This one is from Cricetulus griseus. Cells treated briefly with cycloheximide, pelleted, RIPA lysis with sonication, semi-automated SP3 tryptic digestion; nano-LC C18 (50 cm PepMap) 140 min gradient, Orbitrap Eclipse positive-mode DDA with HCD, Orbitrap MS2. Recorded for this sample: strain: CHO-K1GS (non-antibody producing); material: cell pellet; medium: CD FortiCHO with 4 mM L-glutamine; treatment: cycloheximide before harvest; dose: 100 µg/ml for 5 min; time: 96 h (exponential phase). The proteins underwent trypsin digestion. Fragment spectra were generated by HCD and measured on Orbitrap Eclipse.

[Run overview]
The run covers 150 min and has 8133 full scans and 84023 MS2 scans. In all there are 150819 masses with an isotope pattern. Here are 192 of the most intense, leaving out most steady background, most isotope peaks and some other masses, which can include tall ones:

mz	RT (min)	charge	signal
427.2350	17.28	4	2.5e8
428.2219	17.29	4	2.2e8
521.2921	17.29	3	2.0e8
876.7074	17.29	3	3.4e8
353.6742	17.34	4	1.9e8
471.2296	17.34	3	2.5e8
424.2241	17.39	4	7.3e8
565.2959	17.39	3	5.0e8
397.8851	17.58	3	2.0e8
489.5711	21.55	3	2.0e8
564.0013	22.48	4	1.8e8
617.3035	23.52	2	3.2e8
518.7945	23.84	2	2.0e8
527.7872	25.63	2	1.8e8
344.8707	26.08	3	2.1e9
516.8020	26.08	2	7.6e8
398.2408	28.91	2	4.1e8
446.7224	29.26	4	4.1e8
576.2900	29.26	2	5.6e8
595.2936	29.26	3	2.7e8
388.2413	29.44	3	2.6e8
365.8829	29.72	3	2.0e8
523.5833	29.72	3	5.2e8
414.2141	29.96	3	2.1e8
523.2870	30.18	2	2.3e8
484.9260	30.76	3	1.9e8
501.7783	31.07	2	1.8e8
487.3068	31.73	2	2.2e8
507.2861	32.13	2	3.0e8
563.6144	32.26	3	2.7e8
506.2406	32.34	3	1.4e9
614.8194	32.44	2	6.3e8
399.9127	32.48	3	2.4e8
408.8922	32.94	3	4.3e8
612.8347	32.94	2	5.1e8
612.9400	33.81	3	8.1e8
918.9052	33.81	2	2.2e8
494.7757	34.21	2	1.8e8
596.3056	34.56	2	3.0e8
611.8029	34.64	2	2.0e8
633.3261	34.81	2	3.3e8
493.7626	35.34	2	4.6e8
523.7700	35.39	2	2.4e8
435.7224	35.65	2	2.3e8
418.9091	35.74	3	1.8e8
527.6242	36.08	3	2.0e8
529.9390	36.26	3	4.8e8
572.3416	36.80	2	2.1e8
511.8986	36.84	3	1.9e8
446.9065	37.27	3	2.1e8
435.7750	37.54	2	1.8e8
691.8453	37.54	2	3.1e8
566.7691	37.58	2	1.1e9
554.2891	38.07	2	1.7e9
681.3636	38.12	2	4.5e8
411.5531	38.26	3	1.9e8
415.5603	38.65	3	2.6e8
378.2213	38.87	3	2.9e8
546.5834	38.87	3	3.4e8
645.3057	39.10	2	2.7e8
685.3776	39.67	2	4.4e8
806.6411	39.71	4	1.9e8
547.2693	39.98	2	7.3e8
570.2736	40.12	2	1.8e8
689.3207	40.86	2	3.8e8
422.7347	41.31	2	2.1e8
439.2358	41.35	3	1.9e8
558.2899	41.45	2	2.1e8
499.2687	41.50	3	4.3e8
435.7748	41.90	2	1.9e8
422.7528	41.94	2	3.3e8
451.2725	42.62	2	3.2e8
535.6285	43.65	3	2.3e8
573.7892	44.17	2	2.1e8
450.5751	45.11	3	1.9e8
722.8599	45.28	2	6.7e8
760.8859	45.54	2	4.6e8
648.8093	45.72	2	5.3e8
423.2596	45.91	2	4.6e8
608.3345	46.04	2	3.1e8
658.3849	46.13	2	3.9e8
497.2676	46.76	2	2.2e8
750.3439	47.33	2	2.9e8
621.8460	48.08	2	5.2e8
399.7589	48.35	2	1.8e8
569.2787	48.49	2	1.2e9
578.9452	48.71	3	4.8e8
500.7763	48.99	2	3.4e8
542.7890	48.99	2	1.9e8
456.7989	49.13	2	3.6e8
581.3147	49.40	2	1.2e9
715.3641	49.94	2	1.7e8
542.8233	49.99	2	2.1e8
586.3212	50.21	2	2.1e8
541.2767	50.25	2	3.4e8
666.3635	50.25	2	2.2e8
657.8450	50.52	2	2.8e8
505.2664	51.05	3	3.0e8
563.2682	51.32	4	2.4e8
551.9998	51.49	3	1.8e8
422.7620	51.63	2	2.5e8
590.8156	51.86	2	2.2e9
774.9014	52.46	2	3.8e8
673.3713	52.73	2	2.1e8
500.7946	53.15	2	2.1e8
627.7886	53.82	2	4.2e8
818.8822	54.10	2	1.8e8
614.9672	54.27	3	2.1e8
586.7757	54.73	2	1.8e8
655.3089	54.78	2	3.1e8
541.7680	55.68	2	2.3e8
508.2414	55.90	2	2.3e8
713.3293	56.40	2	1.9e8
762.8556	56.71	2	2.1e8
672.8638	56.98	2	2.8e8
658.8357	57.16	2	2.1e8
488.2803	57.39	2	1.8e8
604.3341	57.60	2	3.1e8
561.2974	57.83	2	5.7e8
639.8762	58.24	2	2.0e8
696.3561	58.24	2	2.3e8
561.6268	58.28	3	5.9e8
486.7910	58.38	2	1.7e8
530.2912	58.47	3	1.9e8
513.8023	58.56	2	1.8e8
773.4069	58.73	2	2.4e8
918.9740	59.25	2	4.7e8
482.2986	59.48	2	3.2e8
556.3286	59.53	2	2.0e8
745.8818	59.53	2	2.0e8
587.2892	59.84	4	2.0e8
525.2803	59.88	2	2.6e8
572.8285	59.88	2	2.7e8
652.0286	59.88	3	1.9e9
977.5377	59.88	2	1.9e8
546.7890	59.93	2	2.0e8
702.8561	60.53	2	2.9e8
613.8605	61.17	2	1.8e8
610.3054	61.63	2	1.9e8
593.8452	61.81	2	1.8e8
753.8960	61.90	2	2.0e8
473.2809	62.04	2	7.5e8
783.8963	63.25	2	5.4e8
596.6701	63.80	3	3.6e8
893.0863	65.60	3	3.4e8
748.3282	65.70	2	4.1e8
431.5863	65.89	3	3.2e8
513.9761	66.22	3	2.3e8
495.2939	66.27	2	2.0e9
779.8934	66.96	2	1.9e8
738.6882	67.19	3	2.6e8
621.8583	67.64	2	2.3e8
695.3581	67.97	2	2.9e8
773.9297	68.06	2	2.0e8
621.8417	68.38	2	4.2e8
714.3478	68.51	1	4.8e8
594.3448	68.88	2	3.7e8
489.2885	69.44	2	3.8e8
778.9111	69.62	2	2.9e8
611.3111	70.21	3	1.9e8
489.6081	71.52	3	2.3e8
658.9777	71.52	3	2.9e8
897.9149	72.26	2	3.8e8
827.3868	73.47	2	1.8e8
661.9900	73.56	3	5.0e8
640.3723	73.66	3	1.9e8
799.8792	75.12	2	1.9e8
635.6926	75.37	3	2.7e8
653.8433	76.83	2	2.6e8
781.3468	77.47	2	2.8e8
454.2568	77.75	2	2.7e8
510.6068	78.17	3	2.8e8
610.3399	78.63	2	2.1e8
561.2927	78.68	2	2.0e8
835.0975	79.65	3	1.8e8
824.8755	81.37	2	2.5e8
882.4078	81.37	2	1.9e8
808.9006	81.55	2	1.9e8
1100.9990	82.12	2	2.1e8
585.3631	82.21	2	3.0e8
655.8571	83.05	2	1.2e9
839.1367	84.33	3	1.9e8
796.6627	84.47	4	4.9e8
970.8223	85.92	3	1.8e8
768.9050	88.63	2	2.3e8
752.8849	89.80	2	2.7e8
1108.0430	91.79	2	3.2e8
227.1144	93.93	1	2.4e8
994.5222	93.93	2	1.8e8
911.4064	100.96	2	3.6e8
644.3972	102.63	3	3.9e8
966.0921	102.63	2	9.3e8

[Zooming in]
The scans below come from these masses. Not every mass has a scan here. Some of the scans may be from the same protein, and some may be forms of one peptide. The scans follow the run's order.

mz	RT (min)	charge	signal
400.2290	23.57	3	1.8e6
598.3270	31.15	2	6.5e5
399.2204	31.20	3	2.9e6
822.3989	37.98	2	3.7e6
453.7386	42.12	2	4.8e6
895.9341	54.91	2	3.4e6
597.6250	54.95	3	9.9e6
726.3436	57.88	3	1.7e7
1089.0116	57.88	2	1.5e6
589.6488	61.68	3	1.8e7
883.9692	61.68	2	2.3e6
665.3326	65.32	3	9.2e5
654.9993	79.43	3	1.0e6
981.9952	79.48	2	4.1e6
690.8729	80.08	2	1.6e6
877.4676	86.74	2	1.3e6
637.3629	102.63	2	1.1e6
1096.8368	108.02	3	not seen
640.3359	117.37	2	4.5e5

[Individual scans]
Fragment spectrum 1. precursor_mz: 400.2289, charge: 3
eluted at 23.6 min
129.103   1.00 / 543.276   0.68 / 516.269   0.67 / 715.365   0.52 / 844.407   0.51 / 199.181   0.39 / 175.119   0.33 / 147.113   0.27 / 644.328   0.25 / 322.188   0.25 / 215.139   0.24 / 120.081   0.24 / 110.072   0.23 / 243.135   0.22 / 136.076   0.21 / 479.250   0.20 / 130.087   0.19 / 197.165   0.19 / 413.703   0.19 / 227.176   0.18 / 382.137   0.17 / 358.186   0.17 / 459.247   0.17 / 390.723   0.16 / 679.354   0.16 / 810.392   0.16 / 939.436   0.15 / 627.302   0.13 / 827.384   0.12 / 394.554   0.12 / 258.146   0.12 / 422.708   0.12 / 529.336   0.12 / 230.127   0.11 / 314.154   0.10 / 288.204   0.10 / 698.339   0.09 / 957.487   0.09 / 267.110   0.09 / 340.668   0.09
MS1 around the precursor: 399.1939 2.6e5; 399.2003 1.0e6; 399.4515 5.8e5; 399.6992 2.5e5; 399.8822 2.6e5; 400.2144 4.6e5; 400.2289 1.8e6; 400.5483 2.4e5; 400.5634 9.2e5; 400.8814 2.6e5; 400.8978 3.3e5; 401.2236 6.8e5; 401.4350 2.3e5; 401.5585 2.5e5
Annotation: 175.12 y1 +R | 322.19 y2 +F | 459.25 y3 +H | 230.13 y3++ | 516.27 y4 +G | 644.33 y5 +Q | 715.37 y6 +A | 358.19 y6++ | 844.41 y7 +E | 422.71 y7++ | 957.49 y8 +L | 479.25 y8++ | 627.30 y5-NH3 | 314.15 y5-NH3++ | 698.34 y6-NH3 | 827.38 y7-NH3 | 413.70 y7-H2O++ | 394.55 prec-NH3+++ | 199.18 int. LL-CO | 215.14 int. LE-CO | 227.18 int. LL | 243.14 int. LE | 110.07 immonium H | 120.08 immonium F
Potential peptides:
1) KLLEAQGHFR: very strong
Protein: Spectrin alpha chain, non-erythrocytic 1 (Sptan1, A0A8C2QFY8)

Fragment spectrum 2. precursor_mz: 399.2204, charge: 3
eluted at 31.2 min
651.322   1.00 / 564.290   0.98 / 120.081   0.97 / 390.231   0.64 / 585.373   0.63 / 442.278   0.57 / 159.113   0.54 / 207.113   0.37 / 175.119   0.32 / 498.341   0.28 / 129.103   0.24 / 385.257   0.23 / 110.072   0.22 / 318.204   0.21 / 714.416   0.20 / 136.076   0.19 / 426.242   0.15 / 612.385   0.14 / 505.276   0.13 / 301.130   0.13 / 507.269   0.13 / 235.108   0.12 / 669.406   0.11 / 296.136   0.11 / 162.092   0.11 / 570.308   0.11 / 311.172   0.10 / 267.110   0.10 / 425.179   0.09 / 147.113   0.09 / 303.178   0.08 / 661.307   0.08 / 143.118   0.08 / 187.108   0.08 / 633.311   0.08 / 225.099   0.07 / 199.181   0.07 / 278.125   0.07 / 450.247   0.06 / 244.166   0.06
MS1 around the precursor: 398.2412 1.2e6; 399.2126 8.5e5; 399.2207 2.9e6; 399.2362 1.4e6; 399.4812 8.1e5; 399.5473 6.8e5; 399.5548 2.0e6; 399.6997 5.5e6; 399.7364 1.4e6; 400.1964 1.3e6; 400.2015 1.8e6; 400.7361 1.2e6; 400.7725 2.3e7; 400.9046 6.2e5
Annotation: 175.12 y1 +R | 585.37 y5 | 714.42 y6 +E | 426.24 y7++ +H | 505.28 y9++ +AS | 187.11 b2 +SV | 159.11 a2 | 278.13 int. ASH-H2O | 296.14 int. ASH | 425.18 int. ASHE | 110.07 immonium H
Potential peptides:
1) SVASHEPSLLR: very strong
Protein: BH3-interacting domain death agonist (A0A8C2QKZ7)
Likely co-fragmented peptide: FSGGFGAR/2 at m/z 399.70, with 235.11 b2 | 303.18 y3 | 450.25 y4 | 507.27 y5 | 564.29 y6 | 651.32 y7

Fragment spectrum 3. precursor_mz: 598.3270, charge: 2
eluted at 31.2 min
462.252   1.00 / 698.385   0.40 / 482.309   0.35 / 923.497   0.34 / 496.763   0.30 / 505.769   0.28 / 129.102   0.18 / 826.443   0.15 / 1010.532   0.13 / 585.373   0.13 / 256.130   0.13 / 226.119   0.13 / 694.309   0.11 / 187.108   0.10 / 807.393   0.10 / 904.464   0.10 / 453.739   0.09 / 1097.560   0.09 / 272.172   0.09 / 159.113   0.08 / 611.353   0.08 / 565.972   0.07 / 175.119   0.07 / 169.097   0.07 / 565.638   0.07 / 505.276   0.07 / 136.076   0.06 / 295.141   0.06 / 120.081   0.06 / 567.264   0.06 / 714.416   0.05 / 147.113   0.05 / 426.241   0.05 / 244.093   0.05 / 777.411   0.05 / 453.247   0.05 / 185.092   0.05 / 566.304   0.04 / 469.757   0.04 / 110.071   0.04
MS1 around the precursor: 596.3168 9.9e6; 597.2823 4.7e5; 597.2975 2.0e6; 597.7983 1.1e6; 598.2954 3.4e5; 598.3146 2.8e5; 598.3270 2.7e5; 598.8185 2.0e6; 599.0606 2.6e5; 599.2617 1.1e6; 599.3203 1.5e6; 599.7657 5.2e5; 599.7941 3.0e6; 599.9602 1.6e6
The same neutral mass as scan 2, in a different charge state and at about the same time. The peaks in common include scan 2's b2, y1, y5, y6, y7++ and y9++.
Annotation: 175.12 y1 +R | 585.37 y5 | 714.42 y6 +E | 426.24 y7++ +H | 469.76 y8++ +S | 505.28 y9++ +A | 187.11 b2 +SV | 496.76 y9-NH3++ | 169.10 b2-H2O | 159.11 a2 | 110.07 immonium H
Potential peptides:
1) SVASHEPSLLR: very strong
Protein: BH3-interacting domain death agonist (A0A8C2QKZ7)
Likely co-fragmented peptide: VSSPQSEPLPR/2 at m/z 598.82, with 272.17 y2 | 482.31 y4 | 611.35 y5 | 698.39 y6 | 826.44 y7 | 923.50 y8 | 1010.53 y9 | 1097.56 y10

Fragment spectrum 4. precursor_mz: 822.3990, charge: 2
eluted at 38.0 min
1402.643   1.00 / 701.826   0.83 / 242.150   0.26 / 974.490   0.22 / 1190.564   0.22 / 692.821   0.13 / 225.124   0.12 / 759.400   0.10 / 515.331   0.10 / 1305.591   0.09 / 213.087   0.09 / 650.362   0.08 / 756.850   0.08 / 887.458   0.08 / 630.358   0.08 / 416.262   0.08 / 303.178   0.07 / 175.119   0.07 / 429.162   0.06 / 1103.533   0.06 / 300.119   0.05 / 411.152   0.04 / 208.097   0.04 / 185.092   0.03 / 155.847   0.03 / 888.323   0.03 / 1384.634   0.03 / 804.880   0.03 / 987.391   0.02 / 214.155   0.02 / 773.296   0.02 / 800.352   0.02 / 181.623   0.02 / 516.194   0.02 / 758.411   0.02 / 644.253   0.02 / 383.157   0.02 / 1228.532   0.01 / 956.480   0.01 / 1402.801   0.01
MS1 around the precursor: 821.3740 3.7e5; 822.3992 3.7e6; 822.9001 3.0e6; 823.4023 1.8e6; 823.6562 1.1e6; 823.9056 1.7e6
Annotation: 175.12 y1 +R | 303.18 y2 +Q | 416.26 y3 +I | 515.33 y4 +V | 630.36 y5 +D | 759.40 y6 +E | 887.46 y7 +Q | 974.49 y8 +S | 1103.53 y9 +E | 1190.56 y10 +S | 1305.59 y11 +D | 1402.64 y12 +P | 701.83 y12++ | 242.15 b2 +IQ | 1228.53 b11 | 956.48 y8-H2O | 1384.63 y12-H2O | 692.82 y12-H2O++ | 756.85 y13-H2O++ | 225.12 b2-NH3 | 214.16 a2 | 185.09 int. PD-CO | 213.09 int. PD | 300.12 int. PDS | 429.16 int. PDSE | 516.19 int. PDSES | 644.25 int. PDSESQ
Potential peptides:
1) IQPDSESQEDVIQR: very strong
Protein: BH3-interacting domain death agonist (A0A8C2QKZ7)

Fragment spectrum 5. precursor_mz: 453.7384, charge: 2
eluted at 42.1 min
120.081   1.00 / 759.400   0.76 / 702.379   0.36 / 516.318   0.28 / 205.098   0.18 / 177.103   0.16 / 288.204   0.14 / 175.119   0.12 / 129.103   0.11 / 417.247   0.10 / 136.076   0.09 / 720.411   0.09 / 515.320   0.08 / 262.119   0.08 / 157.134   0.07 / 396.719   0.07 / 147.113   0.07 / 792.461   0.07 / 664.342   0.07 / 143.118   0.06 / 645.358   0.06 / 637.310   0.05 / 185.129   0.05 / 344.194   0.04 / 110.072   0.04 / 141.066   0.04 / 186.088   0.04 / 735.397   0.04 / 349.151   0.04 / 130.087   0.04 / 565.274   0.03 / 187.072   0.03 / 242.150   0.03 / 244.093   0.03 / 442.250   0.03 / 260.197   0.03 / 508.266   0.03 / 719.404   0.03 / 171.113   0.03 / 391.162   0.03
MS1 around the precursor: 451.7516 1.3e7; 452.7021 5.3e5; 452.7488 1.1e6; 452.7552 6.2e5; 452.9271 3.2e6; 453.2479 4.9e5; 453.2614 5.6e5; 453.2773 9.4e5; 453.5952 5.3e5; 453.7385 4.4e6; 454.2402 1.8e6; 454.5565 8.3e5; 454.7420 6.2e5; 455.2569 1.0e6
Annotation: 175.12 y1 +R | 288.20 y2 +L | 417.25 y3 +E | 516.32 y4 +V | 645.36 y5 +E | 702.38 y6 +G | 759.40 y7 +G | 205.10 b2 +FG | 262.12 b3 +G | 391.16 b4 +E | 177.10 a2 | 187.07 int. GE | 244.09 int. GGE | 120.08 immonium F
Potential peptides:
1) FGGEVELR: very strong
Protein: Ribose-5-phosphate isomerase (Rpia, A0A8C2LY38)

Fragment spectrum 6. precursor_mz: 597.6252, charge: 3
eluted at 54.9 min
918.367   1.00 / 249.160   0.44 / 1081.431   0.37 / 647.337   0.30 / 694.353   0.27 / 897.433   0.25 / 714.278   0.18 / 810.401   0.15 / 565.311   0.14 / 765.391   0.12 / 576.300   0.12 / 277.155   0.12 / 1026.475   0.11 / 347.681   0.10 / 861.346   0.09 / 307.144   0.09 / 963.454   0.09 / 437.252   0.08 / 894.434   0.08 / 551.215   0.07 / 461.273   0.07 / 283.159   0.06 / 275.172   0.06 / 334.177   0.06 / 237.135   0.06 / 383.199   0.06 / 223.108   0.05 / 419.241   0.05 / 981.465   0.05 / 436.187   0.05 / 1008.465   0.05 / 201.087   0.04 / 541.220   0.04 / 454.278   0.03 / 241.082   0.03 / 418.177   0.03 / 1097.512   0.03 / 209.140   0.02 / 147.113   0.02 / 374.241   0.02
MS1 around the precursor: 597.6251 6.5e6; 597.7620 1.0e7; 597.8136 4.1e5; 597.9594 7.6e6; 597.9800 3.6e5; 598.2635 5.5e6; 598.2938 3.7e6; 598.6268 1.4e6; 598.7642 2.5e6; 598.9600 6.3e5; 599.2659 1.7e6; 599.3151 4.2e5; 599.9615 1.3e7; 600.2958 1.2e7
Annotation: 147.11 y1 +K | 275.17 y3 +GA | 374.24 y4 +V | 461.27 y5 +S | 576.30 y6 +D | 647.34 y7 +A | 810.40 y8 +Y | 897.43 y9 +S | 1026.48 y10 +E | 1097.51 y11 +A | 237.14 b2 +HV | 437.25 b4 +SI | 565.31 b5 +Q | 283.16 b5++ | 694.35 b6 +E | 347.68 b6++ | 765.39 b7 +A | 383.20 b7++ | 894.43 b8 +E | 981.47 b9 +S | 1008.47 y10-H2O | 419.24 b4-H2O | 963.45 b9-H2O | 209.14 a2 | 201.09 int. EA
Potential peptides:
1) HVSIQEAESYADSVGAK: very strong
Protein: Ras-related protein Rab-21 (A0A8C2QNV7)
Likely co-fragmented peptide: IYGFYDEC[Carbamidomethyl]K/2 at m/z 597.76, with 277.16 b2 | 307.14 y2 | 334.18 b3 | 436.19 y3 | 551.22 y4 | 714.28 y5 | 861.35 y6 | 918.37 y7 | 1081.43 y8

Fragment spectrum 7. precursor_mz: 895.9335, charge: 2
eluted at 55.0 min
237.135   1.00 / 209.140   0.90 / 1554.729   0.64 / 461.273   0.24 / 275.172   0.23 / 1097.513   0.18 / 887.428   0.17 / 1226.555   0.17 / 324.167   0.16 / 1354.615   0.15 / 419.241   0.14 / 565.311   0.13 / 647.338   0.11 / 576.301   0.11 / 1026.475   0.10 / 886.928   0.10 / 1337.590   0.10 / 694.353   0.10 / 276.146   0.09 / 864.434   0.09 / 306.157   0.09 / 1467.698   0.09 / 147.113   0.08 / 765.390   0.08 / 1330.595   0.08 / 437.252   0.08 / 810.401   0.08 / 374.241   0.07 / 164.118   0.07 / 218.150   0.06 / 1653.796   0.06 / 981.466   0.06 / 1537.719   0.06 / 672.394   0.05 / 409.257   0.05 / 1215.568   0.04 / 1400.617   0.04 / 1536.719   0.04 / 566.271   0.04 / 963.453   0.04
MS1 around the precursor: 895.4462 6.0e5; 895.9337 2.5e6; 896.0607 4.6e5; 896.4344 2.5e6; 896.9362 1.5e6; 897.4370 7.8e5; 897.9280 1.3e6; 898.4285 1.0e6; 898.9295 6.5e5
The same neutral mass as scan 6, in a different charge state and at about the same time. Shared peaks include scan 6's y3, y4, y5, y6, y7, y8, y10 and y11.
Annotation: 147.11 y1 +K | 218.15 y2 +A | 275.17 y3 +G | 374.24 y4 +V | 461.27 y5 +S | 576.30 y6 +D | 647.34 y7 +A | 810.40 y8 +Y | 1026.48 y10 +ES | 1097.51 y11 +A | 1226.56 y12 +E | 1354.62 y13 +Q | 1467.70 y14 +I | 1554.73 y15 +S | 1653.80 y16 +V | 237.14 b2 +HV | 324.17 b3 +S | 437.25 b4 +I | 565.31 b5 +Q | 694.35 b6 +E | 765.39 b7 +A | 981.47 b9 +ES | 1215.57 b11 +YA | 1330.60 b12 +D | 1337.59 y13-NH3 | 1536.72 y15-H2O | 306.16 b3-H2O | 419.24 b4-H2O | 963.45 b9-H2O | 209.14 a2 | 409.26 a4 | 886.93 prec-H2O++ | 887.43 prec-NH3++ | 1537.72 y15-H2O M+1
Potential peptides:
1) HVSIQEAESYADSVGAK: very strong
Protein: Ras-related protein Rab-21 (A0A8C2QNV7)

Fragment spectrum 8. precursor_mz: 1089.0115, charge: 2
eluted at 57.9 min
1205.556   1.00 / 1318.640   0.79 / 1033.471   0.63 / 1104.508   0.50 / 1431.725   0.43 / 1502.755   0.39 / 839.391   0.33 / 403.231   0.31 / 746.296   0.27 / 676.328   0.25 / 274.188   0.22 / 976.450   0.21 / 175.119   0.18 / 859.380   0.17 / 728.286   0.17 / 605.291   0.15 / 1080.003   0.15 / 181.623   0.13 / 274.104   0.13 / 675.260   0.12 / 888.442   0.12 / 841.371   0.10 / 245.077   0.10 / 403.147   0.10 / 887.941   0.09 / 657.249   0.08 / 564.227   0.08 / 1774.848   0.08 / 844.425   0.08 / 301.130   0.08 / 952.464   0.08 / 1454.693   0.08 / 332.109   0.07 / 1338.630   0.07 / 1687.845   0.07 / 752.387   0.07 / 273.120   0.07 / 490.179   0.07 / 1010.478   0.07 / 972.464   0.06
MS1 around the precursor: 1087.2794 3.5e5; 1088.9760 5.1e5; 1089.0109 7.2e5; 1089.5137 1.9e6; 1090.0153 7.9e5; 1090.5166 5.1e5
Annotation: 175.12 y1 +R | 274.19 y2 +V | 403.23 y3 +E | 605.29 y5 +SD | 676.33 y6 +A | 839.39 y7 +Y | 976.45 y8 +H | 1033.47 y9 +G | 1104.51 y10 +A | 1205.56 y11 +T | 1318.64 y12 +L | 1431.73 y13 +L | 1502.76 y14 +A | 1687.85 y16 +GQ | 844.43 y16++ | 887.94 y17++ +S | 952.46 y18++ +E | 274.10 b3 +SAD | 403.15 b4 +E | 490.18 b5 +S | 675.26 b7 +GQ | 746.30 b8 +A | 859.38 b9 +L | 972.46 b10 +L | 1338.63 b14 | 657.25 b7-H2O | 728.29 b8-H2O | 841.37 b9-H2O | 1080.00 prec-H2O++ | 245.08 int. DE | 273.12 int. SGQ | 301.13 int. HY | 332.11 int. DES | 888.44 y17++ M+1
Potential peptides:
1) SADESGQALLTAGHYASDEVR: very strong
Protein: Spectrin alpha chain, non-erythrocytic 1 (Sptan1, A0A8C2QFY8)

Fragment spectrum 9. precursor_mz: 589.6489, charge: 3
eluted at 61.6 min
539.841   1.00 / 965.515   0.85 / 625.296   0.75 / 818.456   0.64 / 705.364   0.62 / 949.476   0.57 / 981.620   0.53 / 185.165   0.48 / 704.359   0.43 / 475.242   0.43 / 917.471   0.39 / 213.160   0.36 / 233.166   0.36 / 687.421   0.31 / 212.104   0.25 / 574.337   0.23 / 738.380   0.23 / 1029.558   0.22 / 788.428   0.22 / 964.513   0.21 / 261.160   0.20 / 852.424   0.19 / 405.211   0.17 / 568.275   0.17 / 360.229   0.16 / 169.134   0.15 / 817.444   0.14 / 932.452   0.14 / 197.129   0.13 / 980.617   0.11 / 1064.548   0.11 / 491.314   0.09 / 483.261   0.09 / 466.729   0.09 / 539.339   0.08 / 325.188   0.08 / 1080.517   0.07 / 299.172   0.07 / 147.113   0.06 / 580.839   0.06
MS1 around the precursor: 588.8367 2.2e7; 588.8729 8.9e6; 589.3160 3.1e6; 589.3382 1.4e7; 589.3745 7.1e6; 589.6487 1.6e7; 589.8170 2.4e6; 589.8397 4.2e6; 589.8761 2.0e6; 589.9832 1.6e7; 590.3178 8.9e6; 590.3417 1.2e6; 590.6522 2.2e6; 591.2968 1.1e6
Annotation: 147.11 y1 +K | 261.16 y2 +N | 405.21 y4 +GS | 568.28 y5 +Y | 625.30 y6 +G | 738.38 y7 +I | 852.42 y8 +N | 949.48 y9 +P | 475.24 y9++ | 1080.52 y10 +M | 574.34 b5 | 687.42 b6 +L | 818.46 b7 +M | 1029.56 b9 +PN | 932.45 y9-NH3 | 466.73 y9-NH3++ | 299.17 int. GQI | 325.19 int. PNI
Potential peptides:
1) FKGQILMPNIGYGSNK: very strong
Protein: 60S ribosomal protein L32 (Rpl32, A0A3L7H9B1)
Likely co-fragmented peptide: LVFLGEQSVGK/2 at m/z 588.84, with 213.16 b2 | 360.23 b3 | 704.36 y7 | 817.44 y8 | 964.51 y9

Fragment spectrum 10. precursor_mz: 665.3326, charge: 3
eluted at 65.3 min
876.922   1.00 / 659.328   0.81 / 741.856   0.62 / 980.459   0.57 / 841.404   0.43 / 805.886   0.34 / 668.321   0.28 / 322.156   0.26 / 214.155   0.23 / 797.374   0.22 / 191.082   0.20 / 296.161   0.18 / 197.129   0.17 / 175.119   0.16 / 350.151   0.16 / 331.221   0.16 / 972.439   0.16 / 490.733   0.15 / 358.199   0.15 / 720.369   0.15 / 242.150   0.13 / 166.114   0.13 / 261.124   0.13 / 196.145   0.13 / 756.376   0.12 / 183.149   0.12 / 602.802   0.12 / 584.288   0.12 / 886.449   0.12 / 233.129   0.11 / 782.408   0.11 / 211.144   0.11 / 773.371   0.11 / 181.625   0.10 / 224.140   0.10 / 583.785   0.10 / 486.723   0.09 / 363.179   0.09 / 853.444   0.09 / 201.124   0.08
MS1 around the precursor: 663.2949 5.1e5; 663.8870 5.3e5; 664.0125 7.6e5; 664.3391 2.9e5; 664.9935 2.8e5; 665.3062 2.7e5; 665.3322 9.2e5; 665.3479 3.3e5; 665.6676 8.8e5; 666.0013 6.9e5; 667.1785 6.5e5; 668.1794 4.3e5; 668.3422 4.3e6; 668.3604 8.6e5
Annotation: 175.12 y1 +R | 331.22 y2 +R | 166.11 y2++ | 602.80 y10++ | 668.32 y11++ +M | 741.86 y12++ +F | 805.89 y13++ +Q | 841.40 y14++ +A | 876.92 y15++ +A | 242.15 b2 +QL | 797.37 y13-NH3++ | 224.14 b2-H2O | 296.16 b3-NH3 | 773.37 b7-NH3 | 214.16 a2 | 659.33 prec-H2O+++ | 201.12 int. SL
Potential peptides:
1) QLAAQFMNVSLSEEDRR: very strong
Protein: BH3-interacting domain death agonist (A0A8C2QKZ7)

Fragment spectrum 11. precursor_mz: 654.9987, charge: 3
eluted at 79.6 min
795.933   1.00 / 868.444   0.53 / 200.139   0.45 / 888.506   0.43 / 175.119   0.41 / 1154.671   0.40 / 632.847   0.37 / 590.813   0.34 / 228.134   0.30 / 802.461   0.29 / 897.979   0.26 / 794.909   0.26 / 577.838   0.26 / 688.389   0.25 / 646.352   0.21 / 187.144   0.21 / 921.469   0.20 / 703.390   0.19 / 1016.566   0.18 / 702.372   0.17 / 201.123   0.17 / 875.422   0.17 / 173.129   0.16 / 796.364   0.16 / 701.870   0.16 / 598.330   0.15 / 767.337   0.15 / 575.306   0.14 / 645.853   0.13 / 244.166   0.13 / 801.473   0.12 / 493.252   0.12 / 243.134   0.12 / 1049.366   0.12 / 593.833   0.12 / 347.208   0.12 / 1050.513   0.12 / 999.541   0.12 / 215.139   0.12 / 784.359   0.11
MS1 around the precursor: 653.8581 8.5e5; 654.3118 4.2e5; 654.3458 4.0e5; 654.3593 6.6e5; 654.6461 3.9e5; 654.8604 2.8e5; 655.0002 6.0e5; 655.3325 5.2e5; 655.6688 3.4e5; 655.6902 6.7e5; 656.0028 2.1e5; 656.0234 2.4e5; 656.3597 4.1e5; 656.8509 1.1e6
Annotation: 575.31 y5 | 688.39 y6 +L | 801.47 y7 +L | 888.51 y8 +S | 1016.57 y9 +Q | 784.36 b7 | 999.54 y9-NH3 | 767.34 b7-NH3
Potential peptides:
1) QGQIDNQYQSLLELGEK: strong
Protein: a variant or close relative of Spectrin alpha chain, non-erythrocytic 1 (Sptan1, A0A8C2QFY8)

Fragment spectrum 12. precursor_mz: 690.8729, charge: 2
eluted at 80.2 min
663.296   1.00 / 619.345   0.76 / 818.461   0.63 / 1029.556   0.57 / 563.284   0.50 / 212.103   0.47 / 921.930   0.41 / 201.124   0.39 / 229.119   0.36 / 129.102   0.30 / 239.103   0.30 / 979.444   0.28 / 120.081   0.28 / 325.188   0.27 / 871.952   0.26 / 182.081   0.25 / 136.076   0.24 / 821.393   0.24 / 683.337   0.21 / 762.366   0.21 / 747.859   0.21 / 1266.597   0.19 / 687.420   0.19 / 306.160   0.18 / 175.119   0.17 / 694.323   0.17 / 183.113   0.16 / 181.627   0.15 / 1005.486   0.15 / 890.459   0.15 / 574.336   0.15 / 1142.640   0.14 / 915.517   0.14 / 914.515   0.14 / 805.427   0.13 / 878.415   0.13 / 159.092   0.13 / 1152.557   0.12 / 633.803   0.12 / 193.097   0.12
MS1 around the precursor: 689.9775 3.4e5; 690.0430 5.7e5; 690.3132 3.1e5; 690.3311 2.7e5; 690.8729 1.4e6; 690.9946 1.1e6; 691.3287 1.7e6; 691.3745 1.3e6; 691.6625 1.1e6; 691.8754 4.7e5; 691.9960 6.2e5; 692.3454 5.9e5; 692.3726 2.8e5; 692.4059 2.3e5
Against scan 9, this peptide measures about 386.19 Da lighter. Shared peaks include that scan's b5, b6, b7 and b9. Moved by the same mass: that scan's y5 to 182.08 (y1 here), y6 to 239.10 (y2 here), y9 to 563.28 (y5 here), y10 to 694.32 (y6 here).
Annotation: 182.08 y1 +Y | 239.10 y2 +G | 563.28 y5 +PNI | 694.32 y6 +M | 574.34 b5 | 687.42 b6 +L | 818.46 b7 +M | 915.52 b8 +P | 1029.56 b9 +N | 1142.64 b10 +I | 325.19 int. PNI | 120.08 immonium F | 136.08 immonium Y
Potential peptides:
1) FKGQILMPNIGY: very strong
Protein: 60S ribosomal protein L32 (Rpl32, A0A3L7H9B1)

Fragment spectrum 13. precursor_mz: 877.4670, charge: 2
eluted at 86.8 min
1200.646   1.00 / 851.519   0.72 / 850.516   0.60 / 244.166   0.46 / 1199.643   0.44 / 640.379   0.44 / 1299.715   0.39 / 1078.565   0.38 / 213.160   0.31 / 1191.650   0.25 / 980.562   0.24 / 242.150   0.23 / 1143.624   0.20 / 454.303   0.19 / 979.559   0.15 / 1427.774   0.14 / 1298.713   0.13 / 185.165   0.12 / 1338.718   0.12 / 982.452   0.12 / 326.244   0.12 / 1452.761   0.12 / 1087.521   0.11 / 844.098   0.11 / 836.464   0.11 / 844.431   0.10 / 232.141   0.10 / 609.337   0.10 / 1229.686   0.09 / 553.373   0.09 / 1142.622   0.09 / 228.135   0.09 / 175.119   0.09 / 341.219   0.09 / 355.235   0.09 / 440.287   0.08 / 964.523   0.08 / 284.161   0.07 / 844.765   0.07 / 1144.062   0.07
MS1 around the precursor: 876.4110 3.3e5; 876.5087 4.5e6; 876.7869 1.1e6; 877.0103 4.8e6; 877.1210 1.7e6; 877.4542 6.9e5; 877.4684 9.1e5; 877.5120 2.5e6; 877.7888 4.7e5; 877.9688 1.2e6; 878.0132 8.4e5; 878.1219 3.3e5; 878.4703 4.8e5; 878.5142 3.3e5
Annotation: 175.12 y1 +R | 609.34 y5 | 836.46 y7 +NL | 964.52 y8 +Q | 1078.57 y9 +N | 1191.65 y10 +I | 1338.72 y11 +F | 1452.76 y12 +N | 284.16 b3-H2O
Potential peptides:
1) TTVNFINQNLFTSVR: very strong
Protein: BH3-interacting domain death agonist (A0A8C2QKZ7)
Likely co-fragmented peptide: VLIQVGYEPLPPTIGR/2 at m/z 876.51, with 213.16 b2 | 232.14 y2 | 326.24 b3 | 454.30 b4 | 553.37 b5 | 640.38 y6 | 850.52 y8 | 979.56 y9 | 1142.62 y10 | 1199.64 y11 | 1298.71 y12

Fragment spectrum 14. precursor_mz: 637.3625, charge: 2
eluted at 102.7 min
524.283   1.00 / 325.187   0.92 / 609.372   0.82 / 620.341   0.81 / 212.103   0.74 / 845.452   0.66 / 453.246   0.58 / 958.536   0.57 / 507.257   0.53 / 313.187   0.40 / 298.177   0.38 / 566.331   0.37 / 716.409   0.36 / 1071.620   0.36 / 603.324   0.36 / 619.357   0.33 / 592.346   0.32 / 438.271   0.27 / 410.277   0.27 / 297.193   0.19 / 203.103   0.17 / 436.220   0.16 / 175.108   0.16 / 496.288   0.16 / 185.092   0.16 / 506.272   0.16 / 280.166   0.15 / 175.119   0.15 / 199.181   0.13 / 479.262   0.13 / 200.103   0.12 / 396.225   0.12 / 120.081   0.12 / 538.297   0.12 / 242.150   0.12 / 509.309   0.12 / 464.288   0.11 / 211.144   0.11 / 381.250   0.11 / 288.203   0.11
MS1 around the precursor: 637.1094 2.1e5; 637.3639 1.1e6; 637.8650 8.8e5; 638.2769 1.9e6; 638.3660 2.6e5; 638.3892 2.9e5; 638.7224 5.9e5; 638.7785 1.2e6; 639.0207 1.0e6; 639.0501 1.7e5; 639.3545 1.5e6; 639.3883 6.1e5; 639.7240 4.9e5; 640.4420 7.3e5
Annotation: 175.12 y1 +R | 288.20 y2 +L | 603.32 y4 +WE | 716.41 y5 +L | 845.45 y6 +E | 958.54 y7 +L | 1071.62 y8 +L | 203.10 b2 +TT | 185.09 b2-H2O | 298.18 b3-H2O | 175.11 a2
Potential peptides:
1) TTLLELWELR: very strong
Protein: Spectrin alpha chain, non-erythrocytic 1 (Sptan1, A0A8C2QFY8)

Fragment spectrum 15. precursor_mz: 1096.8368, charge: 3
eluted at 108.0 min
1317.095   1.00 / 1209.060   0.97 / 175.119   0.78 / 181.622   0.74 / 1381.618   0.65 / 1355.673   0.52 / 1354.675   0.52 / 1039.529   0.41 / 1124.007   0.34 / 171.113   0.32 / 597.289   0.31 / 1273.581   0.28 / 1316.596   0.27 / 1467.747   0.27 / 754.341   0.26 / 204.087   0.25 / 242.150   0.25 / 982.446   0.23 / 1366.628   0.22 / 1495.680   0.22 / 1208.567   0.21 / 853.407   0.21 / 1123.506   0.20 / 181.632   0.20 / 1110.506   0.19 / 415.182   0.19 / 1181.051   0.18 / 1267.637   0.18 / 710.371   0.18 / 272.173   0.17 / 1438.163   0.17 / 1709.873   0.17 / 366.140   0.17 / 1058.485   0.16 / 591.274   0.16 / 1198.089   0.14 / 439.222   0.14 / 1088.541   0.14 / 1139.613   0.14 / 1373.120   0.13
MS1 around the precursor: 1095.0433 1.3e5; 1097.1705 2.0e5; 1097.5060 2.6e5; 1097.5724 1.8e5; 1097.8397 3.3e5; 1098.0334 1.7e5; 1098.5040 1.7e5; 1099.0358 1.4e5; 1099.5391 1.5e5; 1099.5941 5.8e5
Annotation: 175.12 y1 +R | 272.17 y2 +P | 591.27 y5 +GMM | 754.34 y6 +Y | 853.41 y7 +V | 982.45 y8 +E | 1110.51 y9 +Q | 1366.63 y11 +QQ | 1123.51 y19++ | 1208.57 y21++ +GL | 1316.60 y23++ +SE | 171.11 b2 +VA | 415.18 b4 +ED | 1124.01 y19++ M+1
Potential peptides:
1) VAEDLESEGLMAEEVQAVQQQEVYGMMPR and a sodium ion in place of a proton (+21.982 Da), position not fixed by the fragments: weak
Protein: Spectrin alpha chain, non-erythrocytic 1 (Sptan1, A0A8C2QFY8), if the peptide is right

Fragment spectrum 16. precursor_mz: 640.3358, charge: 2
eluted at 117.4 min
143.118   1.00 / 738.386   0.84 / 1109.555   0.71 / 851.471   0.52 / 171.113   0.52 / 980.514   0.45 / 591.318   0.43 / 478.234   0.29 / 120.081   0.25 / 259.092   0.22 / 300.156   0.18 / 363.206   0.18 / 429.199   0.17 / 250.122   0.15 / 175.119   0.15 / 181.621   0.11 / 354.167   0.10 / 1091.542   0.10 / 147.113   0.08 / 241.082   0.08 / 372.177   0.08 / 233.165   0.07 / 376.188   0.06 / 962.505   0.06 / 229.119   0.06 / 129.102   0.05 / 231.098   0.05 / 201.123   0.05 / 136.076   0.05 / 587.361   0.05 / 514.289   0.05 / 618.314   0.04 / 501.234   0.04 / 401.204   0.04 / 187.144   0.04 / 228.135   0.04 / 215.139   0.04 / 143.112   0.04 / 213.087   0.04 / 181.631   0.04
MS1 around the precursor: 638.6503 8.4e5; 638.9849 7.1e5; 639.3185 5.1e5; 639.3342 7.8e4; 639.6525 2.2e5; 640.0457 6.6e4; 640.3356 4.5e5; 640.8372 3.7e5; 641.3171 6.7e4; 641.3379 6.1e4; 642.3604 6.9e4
Annotation: 147.11 y1 +K | 250.12 y2 +C | 363.21 y3 +L | 478.23 y4 +D | 591.32 y5 +L | 738.39 y6 +F | 851.47 y7 +L | 980.51 y8 +E | 1109.56 y9 +E | 171.11 b2 +GI | 300.16 b3 +E | 429.20 b4 +E | 129.10 y1-H2O | 962.51 y8-H2O | 1091.54 y9-H2O | 143.12 a2 | 401.20 a4 | 201.12 int. LD-CO | 229.12 int. LD | 231.10 int. EE-CO | 241.08 int. EE-H2O | 259.09 int. EE | 354.17 int. IEE-H2O | 372.18 int. IEE | 376.19 int. FLD | 120.08 immonium F
Potential peptides:
1) GIEELFLDLCK: very strong
Protein: Ras-related protein Rab-21 (A0A8C2QNV7)

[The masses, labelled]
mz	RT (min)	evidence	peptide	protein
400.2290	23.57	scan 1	KLLEAQGHFR	Sptan1
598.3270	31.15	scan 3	SVASHEPSLLR	BH3-interacting domain death agonist (A0A8C2QKZ7)
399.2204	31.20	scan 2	SVASHEPSLLR	BH3-interacting domain death agonist (A0A8C2QKZ7)
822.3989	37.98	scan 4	IQPDSESQEDVIQR	BH3-interacting domain death agonist (A0A8C2QKZ7)
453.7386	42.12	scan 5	FGGEVELR	Rpia
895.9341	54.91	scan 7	HVSIQEAESYADSVGAK	Ras-related protein Rab-21 (A0A8C2QNV7)
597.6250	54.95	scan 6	HVSIQEAESYADSVGAK	Ras-related protein Rab-21 (A0A8C2QNV7)
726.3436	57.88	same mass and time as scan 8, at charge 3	SADESGQALLTAGHYASDEVR	Sptan1
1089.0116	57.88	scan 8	SADESGQALLTAGHYASDEVR	Sptan1
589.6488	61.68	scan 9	FKGQILMPNIGYGSNK	Rpl32
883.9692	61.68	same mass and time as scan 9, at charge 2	FKGQILMPNIGYGSNK	Rpl32
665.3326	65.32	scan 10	QLAAQFMNVSLSEEDRR	BH3-interacting domain death agonist (A0A8C2QKZ7)
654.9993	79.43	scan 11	QGQIDNQYQSLLELGEK	a variant or close relative of Sptan1
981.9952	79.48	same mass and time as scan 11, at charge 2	QGQIDNQYQSLLELGEK	a variant or close relative of Sptan1
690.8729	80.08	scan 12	FKGQILMPNIGY	Rpl32
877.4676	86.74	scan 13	TTVNFINQNLFTSVR	BH3-interacting domain death agonist (A0A8C2QKZ7)
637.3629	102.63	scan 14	TTLLELWELR	Sptan1
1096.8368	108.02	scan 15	VAEDLESEGLMAEEVQAVQQQEVYGMMPR, carrying a sodium ion in place of a proton (+21.982 Da) at an undetermined site (only a guess)	Sptan1, if the peptide is right
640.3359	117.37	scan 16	GIEELFLDLCK	Ras-related protein Rab-21 (A0A8C2QNV7)

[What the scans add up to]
- Scans 1, 8, 11 and 14: 4 peptides of Spectrin alpha chain, non-erythrocytic 1 (Sptan1, A0A8C2QFY8) or of its close relatives. Scan 15 may belong here too.
- Scans 2, 3, 4, 10 and 13: 4 peptides of BH3-interacting domain death agonist (A0A8C2QKZ7). These scans cover residues 67-80, 103-119, 153-163 and 168-182 of its 196 residues.
- Scans 6, 7 and 16: 2 peptides of Ras-related protein Rab-21 (A0A8C2QNV7). These scans cover residues 139-155 and 166-176 of its 223 residues.
- Scans 9 and 12: 2 peptides of 60S ribosomal protein L32 (Rpl32, A0A3L7H9B1). These scans cover residues 49-64 of its 135 residues.